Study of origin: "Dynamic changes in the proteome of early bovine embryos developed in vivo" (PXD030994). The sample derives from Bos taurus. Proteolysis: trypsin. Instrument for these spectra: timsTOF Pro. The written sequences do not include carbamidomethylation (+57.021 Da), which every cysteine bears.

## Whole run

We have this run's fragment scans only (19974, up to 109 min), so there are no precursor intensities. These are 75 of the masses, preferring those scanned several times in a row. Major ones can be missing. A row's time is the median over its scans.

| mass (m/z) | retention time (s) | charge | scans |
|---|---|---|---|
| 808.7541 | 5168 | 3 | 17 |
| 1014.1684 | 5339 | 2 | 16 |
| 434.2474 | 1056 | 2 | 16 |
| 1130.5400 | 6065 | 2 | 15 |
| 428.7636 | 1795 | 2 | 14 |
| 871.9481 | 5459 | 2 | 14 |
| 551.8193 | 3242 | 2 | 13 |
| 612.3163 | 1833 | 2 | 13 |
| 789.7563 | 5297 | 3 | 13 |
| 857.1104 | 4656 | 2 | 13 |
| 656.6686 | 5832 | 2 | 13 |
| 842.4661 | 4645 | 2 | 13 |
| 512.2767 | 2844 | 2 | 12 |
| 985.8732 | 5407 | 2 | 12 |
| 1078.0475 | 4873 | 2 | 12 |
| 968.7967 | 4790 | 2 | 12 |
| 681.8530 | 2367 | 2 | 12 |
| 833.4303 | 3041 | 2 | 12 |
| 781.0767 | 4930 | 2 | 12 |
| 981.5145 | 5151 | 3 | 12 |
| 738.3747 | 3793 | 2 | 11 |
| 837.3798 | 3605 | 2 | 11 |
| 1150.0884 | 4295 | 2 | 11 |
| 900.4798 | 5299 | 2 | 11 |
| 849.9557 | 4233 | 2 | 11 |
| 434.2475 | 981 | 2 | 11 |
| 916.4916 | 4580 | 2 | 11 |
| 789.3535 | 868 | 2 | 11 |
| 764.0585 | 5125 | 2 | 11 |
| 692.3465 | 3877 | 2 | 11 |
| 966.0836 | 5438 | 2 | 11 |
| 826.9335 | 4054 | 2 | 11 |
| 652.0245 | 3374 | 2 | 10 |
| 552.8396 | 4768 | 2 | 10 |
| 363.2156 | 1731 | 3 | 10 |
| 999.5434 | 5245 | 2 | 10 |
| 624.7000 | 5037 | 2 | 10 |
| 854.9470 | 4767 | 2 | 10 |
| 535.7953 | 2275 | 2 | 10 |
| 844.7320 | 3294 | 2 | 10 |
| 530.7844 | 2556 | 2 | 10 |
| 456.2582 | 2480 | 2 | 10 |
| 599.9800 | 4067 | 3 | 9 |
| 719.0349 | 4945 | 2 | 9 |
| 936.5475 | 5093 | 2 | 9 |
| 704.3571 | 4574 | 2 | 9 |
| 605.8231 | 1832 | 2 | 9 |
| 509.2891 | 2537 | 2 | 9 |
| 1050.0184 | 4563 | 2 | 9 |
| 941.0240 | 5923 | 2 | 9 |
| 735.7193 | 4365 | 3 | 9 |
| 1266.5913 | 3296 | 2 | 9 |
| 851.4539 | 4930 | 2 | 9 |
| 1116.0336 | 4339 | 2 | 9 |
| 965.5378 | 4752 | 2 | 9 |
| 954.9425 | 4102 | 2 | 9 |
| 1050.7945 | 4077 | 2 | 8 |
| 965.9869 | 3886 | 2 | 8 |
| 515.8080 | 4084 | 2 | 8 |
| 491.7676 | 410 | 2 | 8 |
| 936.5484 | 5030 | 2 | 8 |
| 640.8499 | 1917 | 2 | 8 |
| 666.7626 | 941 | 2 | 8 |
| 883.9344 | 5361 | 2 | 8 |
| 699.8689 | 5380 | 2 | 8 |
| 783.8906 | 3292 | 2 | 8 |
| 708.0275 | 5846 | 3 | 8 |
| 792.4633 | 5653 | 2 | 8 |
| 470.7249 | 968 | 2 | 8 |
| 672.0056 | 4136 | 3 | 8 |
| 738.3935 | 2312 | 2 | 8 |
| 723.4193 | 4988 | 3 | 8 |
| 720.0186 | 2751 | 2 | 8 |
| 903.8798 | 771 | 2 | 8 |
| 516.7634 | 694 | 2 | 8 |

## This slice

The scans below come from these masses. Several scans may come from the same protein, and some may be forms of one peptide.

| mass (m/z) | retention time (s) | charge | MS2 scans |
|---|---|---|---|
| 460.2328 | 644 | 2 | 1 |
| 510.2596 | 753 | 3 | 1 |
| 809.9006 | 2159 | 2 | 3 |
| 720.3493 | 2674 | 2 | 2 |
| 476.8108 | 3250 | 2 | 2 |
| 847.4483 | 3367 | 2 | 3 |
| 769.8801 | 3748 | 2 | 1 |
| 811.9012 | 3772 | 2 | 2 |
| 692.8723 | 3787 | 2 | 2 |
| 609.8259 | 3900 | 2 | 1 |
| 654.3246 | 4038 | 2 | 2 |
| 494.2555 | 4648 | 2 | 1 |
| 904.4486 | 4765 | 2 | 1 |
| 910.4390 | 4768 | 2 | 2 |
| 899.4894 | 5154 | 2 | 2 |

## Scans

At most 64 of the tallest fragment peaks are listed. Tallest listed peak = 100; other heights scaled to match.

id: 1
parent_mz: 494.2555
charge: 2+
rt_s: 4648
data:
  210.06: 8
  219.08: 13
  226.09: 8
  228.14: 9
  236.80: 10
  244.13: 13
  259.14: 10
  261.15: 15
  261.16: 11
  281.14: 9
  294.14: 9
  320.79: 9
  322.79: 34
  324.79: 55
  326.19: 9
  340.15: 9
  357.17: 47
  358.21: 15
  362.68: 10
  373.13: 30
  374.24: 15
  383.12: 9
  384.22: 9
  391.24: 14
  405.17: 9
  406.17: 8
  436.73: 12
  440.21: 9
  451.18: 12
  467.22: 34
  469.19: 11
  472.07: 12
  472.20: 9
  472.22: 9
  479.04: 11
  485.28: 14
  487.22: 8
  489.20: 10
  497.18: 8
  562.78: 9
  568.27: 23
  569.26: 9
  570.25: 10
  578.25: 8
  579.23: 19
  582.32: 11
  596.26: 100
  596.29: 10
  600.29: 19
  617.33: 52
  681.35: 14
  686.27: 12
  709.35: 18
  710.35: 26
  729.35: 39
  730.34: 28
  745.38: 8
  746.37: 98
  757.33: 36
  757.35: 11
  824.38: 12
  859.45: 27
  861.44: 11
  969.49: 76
Labelled peaks: -
Matches: no reliable match

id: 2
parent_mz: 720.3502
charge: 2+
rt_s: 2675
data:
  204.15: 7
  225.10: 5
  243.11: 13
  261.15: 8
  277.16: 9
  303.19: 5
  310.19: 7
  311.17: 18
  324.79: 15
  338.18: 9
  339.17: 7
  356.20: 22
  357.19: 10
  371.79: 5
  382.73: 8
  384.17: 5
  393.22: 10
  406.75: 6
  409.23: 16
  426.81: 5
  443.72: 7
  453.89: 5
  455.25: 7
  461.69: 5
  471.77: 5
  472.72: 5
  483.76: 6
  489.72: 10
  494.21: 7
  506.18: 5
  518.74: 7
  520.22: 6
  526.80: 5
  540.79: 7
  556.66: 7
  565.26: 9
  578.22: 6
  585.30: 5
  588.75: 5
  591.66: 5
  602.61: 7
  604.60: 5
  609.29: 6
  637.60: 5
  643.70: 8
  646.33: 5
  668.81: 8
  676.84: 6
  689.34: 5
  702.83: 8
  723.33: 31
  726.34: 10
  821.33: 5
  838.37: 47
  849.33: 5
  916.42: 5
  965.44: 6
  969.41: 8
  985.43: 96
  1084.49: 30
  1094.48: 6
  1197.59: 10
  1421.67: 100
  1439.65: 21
Labelled peaks:
- 409.23: y3
- 609.29: y5
- 723.33: y6
- 838.37: y7
- 985.43: y8
- 1084.49: y9
- 1197.59: y10
- 243.11: b2
- 356.20: b3
- 455.25: b4
- 821.33: y7-NH3
- 225.10: b2-H2O
- 338.18: b3-H2O
- 339.17: b3-NH3
- 585.30: b5-NH3
- 506.18: internal FDNE
Matches:
* QNIVFDNEAYAR, near certain
From: Leucine-rich PPR motif-containing protein, mitochondrial (LRPPRC, A0AAA9SR44)

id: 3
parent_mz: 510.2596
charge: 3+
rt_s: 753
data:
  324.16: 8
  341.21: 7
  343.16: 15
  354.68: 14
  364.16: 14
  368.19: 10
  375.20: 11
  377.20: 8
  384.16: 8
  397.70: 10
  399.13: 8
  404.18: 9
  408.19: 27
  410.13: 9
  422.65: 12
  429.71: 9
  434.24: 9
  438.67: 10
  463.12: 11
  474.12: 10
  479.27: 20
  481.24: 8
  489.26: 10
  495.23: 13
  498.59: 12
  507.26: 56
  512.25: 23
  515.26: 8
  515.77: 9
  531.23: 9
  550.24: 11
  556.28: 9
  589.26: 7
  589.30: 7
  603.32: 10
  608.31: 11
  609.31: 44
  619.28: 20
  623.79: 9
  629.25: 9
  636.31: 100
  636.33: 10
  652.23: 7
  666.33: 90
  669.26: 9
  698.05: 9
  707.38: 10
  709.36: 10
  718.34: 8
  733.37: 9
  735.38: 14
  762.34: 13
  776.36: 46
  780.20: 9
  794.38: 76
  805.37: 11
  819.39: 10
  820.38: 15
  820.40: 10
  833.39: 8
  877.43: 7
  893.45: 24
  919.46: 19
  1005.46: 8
Labelled peaks:
- 375.20: y3
- 512.25: y4
- 609.31: y5
- 666.33: y6
- 794.38: y7
- 397.70: y7^2
- 893.45: y8
- 408.19: b4
- 507.26: b5
- 636.31: b6
- 735.38: b7
- 368.19: b7^2
- 495.23: y4-NH3
- 1005.46: y9-NH3
- 489.26: b5-H2O
- 619.28: b6-NH3
- 479.27: a5
- 608.31: a6
- 707.38: a7
- 343.16: internal NVE
- 364.16: internal PHE
Matches:
* HGVNVEVQGPHEAR, near certain
From: Putative helicase MOV-10 (MOV10, Q0V8H6)

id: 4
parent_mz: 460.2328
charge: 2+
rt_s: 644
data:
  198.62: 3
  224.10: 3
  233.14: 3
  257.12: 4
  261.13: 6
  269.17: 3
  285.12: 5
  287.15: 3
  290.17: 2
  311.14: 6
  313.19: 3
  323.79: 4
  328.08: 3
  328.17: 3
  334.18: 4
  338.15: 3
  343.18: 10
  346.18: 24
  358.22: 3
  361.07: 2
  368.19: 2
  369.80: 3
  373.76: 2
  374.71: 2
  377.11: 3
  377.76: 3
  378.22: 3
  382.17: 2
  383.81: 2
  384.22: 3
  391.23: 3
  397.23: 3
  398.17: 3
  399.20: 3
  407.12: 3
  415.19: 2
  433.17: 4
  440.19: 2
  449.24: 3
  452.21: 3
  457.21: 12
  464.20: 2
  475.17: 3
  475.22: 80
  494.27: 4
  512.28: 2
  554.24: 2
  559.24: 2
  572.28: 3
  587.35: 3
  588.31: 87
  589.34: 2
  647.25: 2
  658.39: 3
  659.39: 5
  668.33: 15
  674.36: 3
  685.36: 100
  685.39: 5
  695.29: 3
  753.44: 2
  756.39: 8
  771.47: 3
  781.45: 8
Labelled peaks:
- 346.18: y3
- 475.22: y4
- 588.31: y5
- 685.36: y6
- 343.18: y6^2
- 756.39: y7
- 328.17: y3-H2O
- 457.21: y4-H2O
- 668.33: y6-NH3
- 334.18: y6-H2O^2
Matches:
* YAPIEGNR, near certain
From: E3 ubiquitin-protein ligase UHRF1 (UHRF1, A7E320)

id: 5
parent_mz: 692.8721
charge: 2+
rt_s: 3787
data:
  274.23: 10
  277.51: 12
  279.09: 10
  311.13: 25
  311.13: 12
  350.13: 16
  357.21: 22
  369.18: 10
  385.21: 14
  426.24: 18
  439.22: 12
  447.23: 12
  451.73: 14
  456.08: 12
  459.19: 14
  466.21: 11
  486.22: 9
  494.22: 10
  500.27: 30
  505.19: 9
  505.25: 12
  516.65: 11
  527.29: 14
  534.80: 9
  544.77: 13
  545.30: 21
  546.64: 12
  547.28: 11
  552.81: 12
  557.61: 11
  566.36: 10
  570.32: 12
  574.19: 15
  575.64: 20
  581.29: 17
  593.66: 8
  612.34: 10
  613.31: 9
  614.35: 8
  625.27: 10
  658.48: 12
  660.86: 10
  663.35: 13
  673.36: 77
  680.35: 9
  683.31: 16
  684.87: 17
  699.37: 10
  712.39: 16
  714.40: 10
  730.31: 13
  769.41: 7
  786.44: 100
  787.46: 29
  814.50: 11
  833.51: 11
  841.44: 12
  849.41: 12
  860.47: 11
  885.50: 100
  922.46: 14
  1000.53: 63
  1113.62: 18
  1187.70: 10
Labelled peaks:
- 545.30: y4
- 673.36: y5
- 786.44: y6
- 885.50: y7
- 1000.53: y8
- 1113.62: y9
- 385.21: b4
- 712.39: b7
- 527.29: y4-H2O
- 769.41: y6-NH3
- 613.31: y10-NH3^2
- 581.29: b6-H2O
- 357.21: a4
Matches:
* AAELDVLQEQLR, near certain
From: Nuclear mitotic apparatus protein 1 (NUMA1, A0ABI0P0E9)

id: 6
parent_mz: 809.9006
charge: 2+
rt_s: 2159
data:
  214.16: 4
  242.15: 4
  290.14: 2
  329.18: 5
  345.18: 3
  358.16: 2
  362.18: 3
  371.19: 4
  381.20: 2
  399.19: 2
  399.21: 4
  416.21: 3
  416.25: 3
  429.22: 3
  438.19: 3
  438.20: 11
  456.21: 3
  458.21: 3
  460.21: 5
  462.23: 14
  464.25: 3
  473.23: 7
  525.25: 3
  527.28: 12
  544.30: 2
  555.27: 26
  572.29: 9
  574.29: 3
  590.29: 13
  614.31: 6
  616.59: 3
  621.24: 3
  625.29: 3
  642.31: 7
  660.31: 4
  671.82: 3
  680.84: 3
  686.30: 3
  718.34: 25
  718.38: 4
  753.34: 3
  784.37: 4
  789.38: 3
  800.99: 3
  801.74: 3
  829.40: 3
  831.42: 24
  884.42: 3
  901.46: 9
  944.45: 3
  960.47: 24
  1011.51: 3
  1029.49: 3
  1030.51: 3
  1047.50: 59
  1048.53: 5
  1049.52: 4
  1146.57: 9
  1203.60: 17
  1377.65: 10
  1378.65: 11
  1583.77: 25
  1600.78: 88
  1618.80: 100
Labelled peaks:
- 290.14: y2
- 462.23: y4
- 590.29: y5
- 718.34: y6
- 831.42: y7
- 960.47: y8
- 1047.50: y9
- 1146.57: y10
- 1203.60: y11
- 1377.65: y13
- 242.15: b2
- 329.18: b3
- 416.21: b4
- 473.23: b5
- 901.46: b9
- 572.29: y5-H2O
- 1029.49: y9-H2O
- 399.19: b4-NH3
- 456.21: b5-NH3
- 555.27: b6-NH3
- 642.31: b7-NH3
- 884.42: b9-NH3
- 1011.51: b10-H2O
- 214.16: a2
- 1618.80: precursor
- 345.18: internal LSSG
- 1378.65: y13 iso1
Matches:
* QLSSGVSEIQQTADR, near certain
From: Heat shock protein beta-1 (HSPB1, Q3T149)

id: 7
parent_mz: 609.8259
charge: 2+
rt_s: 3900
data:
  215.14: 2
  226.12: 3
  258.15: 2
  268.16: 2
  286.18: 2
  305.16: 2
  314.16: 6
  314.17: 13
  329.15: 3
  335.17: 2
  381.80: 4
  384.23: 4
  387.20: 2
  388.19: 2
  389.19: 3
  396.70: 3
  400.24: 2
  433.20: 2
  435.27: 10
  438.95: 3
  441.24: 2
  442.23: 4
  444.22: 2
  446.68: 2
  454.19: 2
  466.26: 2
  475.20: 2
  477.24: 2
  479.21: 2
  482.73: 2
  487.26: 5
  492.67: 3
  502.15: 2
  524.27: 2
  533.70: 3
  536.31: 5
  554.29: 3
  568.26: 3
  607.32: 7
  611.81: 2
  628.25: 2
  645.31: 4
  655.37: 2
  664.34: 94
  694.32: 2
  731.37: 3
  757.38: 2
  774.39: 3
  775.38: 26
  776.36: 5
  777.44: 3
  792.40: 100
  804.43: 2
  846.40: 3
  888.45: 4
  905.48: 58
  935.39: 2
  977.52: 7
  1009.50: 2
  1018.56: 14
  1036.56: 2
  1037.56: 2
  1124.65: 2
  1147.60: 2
Labelled peaks:
- 435.27: y3
- 607.32: y5
- 664.34: y6
- 792.40: y7
- 396.70: y7^2
- 905.48: y8
- 1018.56: y9
- 1147.60: y10
- 314.17: b3
- 305.16: y2-NH3
- 774.39: y7-H2O
- 388.19: y7-NH3^2
- 888.45: y8-NH3
- 286.18: a3
Matches:
* AELLQGGDLFR, near certain
From: BCL2 interacting protein 1 (BNIP1, A0ABI0NZA1)

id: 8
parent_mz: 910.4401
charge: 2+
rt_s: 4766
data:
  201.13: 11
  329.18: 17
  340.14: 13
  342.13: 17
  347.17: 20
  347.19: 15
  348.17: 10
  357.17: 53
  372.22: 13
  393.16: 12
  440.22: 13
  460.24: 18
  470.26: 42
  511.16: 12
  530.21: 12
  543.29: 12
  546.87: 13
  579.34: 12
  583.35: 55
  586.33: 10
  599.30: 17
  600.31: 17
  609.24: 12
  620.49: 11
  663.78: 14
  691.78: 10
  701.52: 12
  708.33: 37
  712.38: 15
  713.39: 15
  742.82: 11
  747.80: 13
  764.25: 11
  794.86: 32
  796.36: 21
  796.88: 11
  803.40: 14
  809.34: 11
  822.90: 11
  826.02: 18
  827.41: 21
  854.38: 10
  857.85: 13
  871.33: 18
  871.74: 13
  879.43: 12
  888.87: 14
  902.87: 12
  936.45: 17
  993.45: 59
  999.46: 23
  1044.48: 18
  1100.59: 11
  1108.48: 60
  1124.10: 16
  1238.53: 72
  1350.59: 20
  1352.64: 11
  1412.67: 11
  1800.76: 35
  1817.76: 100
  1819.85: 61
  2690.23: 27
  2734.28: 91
Labelled peaks:
- 347.17: y3
- 708.33: y6
- 936.45: y8
- 993.45: y9
- 1108.48: y10
- 1350.59: y12
- 357.17: b3
- 470.26: b4
- 583.35: b5
- 712.38: b6
- 827.41: b7
- 999.46: b9
- 543.29: y5-CH4SO
- 803.40: y7-H2O
- 1044.48: y10-CH4SO
- 340.14: b3-NH3
- 201.13: a2
- 329.18: a3
- 1819.85: precursor
Matches:
* DLQLLEDGDLTM[Oxidation]IGDR, near certain
From: Multidrug resistance-associated protein 4 (LOC515333, G3MW12)

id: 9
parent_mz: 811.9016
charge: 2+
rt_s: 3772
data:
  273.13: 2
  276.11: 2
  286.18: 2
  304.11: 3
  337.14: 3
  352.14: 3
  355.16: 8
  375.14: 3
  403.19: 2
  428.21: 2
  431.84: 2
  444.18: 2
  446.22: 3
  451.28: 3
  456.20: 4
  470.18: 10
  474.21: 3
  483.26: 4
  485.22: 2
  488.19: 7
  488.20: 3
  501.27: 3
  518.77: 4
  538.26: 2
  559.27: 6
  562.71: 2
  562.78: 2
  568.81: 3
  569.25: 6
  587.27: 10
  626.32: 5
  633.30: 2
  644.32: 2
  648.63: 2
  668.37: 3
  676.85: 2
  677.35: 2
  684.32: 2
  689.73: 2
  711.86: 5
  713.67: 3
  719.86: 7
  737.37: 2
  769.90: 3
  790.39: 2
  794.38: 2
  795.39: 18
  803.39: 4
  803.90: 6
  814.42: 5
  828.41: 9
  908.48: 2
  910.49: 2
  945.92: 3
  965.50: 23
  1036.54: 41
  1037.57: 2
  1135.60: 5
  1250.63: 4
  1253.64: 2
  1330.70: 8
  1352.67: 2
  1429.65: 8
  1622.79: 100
Labelled peaks:
- 795.39: y6
- 908.48: y7
- 965.50: y8
- 483.26: y8^2
- 1036.54: y9
- 518.77: y9^2
- 1135.60: y10
- 1250.63: y11
- 719.86: y13^2
- 488.19: b5
- 587.27: b6
- 828.41: b9
- 286.18: y2-NH3
- 355.16: b4-H2O
- 470.18: b5-H2O
- 569.25: b6-H2O
- 559.27: a6
- 803.39: precursor-NH3^2
- 1622.79: precursor
- 304.11: internal STD
- 803.90: precursor-NH3^2 iso1
Matches:
* [Acetyl]-AASTDVAGLEESFRK, near certain
From: Tubulin polymerization-promoting protein family member 3 (TPPP3, Q3ZCC8)

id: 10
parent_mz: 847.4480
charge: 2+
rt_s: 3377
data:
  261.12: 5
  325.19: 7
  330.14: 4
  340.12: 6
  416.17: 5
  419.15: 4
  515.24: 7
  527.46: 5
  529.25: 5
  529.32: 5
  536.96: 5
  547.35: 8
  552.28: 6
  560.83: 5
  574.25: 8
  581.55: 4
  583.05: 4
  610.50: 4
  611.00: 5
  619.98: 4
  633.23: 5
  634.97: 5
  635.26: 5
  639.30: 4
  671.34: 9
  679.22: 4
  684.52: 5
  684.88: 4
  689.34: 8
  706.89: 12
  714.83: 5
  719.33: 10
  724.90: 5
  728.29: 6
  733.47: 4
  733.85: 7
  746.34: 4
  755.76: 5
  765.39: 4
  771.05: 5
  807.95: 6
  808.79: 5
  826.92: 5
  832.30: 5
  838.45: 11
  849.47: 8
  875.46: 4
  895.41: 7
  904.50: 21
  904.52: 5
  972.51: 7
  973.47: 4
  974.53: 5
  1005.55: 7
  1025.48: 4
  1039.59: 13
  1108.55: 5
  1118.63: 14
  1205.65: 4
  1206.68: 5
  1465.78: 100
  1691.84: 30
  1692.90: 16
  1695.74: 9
Labelled peaks:
- 547.35: y5
- 904.52: y8
- 1005.55: y9
- 1118.63: y10
- 1205.65: y11
- 684.88: y12^2
- 1465.78: y13
- 689.34: b6
- 724.90: y13-NH3^2
- 671.34: b6-H2O
- 838.45: precursor-H2O^2
Matches:
* VEPYSLTTQQSSLIK, near certain
From: E3 ubiquitin-protein ligase UHRF1 (UHRF1, A7E320)

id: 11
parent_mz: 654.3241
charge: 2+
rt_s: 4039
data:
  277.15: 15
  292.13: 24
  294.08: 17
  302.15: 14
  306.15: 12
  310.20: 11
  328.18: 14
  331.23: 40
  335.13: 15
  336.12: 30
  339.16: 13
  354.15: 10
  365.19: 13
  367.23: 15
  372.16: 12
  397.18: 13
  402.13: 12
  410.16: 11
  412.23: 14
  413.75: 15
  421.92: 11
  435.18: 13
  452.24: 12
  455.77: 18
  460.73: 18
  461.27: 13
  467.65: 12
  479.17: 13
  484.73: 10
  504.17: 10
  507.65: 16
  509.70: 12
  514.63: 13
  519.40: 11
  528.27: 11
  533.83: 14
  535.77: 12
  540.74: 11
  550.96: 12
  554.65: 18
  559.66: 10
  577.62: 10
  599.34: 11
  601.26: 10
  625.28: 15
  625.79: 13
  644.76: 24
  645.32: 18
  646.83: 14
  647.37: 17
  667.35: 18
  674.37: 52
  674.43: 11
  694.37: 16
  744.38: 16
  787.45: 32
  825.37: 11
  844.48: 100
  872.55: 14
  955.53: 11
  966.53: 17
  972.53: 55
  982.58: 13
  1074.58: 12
Labelled peaks:
- 331.23: y3
- 674.37: y6
- 787.45: y7
- 844.48: y8
- 972.53: y9
- 336.12: b3
- 504.17: b5-NH3
- 645.32: precursor-H2O^2
Matches:
* DGYQGLVDELAK, very likely
From: IQ motif containing GTPase activating protein 3 (IQGAP3, A0AAF6DLK2)

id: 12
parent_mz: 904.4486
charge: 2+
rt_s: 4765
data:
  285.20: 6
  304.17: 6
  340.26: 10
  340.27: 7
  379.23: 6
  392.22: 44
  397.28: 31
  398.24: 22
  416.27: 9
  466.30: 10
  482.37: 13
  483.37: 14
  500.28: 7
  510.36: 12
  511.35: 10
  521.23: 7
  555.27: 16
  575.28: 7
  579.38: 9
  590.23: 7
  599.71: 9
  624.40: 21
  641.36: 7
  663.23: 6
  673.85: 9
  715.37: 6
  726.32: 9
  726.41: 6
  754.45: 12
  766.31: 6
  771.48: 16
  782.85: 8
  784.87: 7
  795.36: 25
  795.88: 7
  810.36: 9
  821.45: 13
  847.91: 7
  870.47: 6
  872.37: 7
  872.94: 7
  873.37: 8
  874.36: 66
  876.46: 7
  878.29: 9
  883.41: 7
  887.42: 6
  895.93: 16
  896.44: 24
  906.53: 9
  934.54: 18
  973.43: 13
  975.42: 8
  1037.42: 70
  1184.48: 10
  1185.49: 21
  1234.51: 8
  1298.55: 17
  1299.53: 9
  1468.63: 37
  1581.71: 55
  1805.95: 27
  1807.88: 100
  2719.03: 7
Labelled peaks:
- 392.22: y4
- 555.27: y5
- 874.36: y8
- 1037.42: y9
- 1184.48: y10
- 1298.55: y11
- 1468.63: y13
- 1581.71: y14
- 847.91: y15^2
- 340.26: b3
- 397.28: b4
- 510.36: b5
- 624.40: b6
- 771.48: b7
- 934.54: b8
- 810.36: y8-CH4SO
- 726.32: y13-NH3^2
- 782.85: y14-NH3^2
- 754.45: b7-NH3
- 482.37: a5
- 895.93: precursor-NH3^2
- 1807.88: precursor
- 398.24: internal LGLN
- 896.44: precursor-NH3^2 iso1
Matches:
* ILLGLNFYGM[Oxidation]DYSASK, near certain
From: Chitinase domain-containing protein 1 (CHID1, Q5EAB4)

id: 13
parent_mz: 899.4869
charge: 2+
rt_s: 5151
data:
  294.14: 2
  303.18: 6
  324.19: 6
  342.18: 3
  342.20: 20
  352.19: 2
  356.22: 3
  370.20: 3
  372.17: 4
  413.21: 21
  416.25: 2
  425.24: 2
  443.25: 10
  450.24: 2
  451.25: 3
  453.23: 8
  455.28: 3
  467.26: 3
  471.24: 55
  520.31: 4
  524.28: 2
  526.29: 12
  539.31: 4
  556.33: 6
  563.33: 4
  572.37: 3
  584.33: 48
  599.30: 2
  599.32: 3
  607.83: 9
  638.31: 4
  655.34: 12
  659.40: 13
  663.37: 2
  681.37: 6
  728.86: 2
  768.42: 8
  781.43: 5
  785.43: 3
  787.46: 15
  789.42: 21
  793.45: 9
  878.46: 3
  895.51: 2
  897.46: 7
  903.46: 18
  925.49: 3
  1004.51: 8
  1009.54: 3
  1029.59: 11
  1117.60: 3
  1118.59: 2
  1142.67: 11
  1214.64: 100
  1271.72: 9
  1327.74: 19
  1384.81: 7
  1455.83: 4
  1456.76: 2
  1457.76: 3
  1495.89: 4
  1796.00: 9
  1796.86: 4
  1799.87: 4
Labelled peaks:
- 303.18: y2
- 450.24: y3
- 563.33: y4
- 789.42: y6
- 903.46: y7
- 1004.51: y8
- 1117.60: y9
- 1214.64: y10
- 607.83: y10^2
- 1327.74: y11
- 1456.76: y12
- 785.43: y13^2
- 342.20: b3
- 471.24: b4
- 584.33: b5
- 681.37: b6
- 895.51: b8
- 1009.54: b9
- 599.32: y10-NH3^2
- 324.19: b3-H2O
- 453.23: b4-H2O
- 663.37: b6-H2O
- 443.25: a4
- 556.33: a5
- 356.22: internal IEL
- 455.28: internal VIEL
- 1457.76: y12 iso1
Matches:
* EVIELPLTNPELFQR, near certain
From: 26S proteasome regulatory subunit 10B (PSMC6, Q2KIW6)
Probably co-isolated: NVQALEIELQSQLALK, 2+, precursor 899.01. Ions: b4 413.21, b5 526.29, y5 572.37, b6 655.34, y6 659.40, b7 768.42, y7 787.46, b8 897.46, y9 1029.59, y10 1142.67, y11 1271.72, y13 1455.83

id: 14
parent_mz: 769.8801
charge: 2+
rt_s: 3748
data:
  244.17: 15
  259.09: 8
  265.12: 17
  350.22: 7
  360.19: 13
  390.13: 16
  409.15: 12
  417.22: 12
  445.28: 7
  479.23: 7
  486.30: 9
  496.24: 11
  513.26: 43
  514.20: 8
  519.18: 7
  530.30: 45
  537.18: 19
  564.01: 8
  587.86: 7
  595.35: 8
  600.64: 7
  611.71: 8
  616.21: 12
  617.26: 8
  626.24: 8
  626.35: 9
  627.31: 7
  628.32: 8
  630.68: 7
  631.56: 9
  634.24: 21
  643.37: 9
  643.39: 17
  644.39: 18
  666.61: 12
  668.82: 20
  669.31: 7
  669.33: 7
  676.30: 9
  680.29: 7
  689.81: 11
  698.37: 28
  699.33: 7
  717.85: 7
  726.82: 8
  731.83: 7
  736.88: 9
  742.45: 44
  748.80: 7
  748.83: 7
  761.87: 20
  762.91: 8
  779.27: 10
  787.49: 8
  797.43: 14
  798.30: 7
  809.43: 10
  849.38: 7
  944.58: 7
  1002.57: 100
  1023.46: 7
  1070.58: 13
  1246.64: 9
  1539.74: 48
Labelled peaks:
- 417.22: y3
- 530.30: y4
- 643.39: y5
- 742.45: y6
- 1002.57: y8
- 1246.64: y10
- 537.18: b4
- 626.35: y5-NH3
- 390.13: b3-H2O
- 265.12: a2
- 360.19: internal PYV
Matches:
* EYDEPYVLLQNR, near certain
From: Multidrug resistance-associated protein 4 (LOC515333, G3MW12)

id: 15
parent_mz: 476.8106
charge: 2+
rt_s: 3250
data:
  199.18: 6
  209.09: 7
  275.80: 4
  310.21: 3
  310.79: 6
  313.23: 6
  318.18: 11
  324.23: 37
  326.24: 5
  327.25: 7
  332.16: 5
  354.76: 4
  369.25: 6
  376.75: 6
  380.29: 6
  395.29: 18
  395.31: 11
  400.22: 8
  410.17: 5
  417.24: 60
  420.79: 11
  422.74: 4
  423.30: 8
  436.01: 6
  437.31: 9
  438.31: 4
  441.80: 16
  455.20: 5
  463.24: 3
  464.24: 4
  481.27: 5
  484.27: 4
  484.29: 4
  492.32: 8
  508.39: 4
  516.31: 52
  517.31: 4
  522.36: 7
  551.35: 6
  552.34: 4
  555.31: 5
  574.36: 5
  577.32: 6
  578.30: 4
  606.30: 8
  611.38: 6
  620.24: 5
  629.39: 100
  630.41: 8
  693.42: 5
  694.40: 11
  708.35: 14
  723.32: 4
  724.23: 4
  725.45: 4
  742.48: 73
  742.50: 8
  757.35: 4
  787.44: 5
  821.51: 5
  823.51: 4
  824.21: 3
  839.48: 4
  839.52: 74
Labelled peaks:
- 318.18: y3
- 417.24: y4
- 516.31: y5
- 629.39: y6
- 742.48: y7
- 839.52: y8
- 324.23: b3
- 437.31: b4
- 400.22: y4-NH3
- 725.45: y7-NH3
- 326.24: internal LLV
- 369.25: internal LVVG
- 522.36: internal PLLVV
Matches:
* IPLLVVGNK, near certain
From: small monomeric GTPase (RALB, F6PWS3)

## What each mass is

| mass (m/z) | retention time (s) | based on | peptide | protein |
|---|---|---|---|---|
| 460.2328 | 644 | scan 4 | YAPIEGNR | UHRF1 |
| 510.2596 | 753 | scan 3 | HGVNVEVQGPHEAR | MOV10 |
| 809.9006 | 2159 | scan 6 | QLSSGVSEIQQTADR | HSPB1 |
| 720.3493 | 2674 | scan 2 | QNIVFDNEAYAR | LRPPRC |
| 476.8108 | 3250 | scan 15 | IPLLVVGNK | RALB |
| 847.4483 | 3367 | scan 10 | VEPYSLTTQQSSLIK | UHRF1 |
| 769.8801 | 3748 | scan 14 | EYDEPYVLLQNR | Multidrug resistance-associated protein 4 (G3MW12) |
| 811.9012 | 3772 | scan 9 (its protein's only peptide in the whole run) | [Acetyl]-AASTDVAGLEESFRK | TPPP3 (rests on one peptide) |
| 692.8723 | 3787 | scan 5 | AAELDVLQEQLR | NUMA1 |
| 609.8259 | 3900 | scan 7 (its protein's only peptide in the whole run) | AELLQGGDLFR | BNIP1 (rests on one peptide) |
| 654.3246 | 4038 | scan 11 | DGYQGLVDELAK | IQGAP3 |
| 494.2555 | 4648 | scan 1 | unknown | - |
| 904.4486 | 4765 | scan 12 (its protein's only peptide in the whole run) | ILLGLNFYGM[Oxidation]DYSASK | CHID1 (rests on one peptide) |
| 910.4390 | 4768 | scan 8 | DLQLLEDGDLTM[Oxidation]IGDR | Multidrug resistance-associated protein 4 (G3MW12) |
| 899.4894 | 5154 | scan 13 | EVIELPLTNPELFQR | PSMC6 |

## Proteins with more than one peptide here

- Scans 4 and 10: 2 peptides of E3 ubiquitin-protein ligase UHRF1 (UHRF1, A7E320). These scans cover residues 551-558 and 671-685 of its 786 residues.
- Scans 8 and 14: 2 peptides of Multidrug resistance-associated protein 4 (LOC515333, G3MW12). These scans cover residues 516-531 and 1217-1228 of its 1288 residues.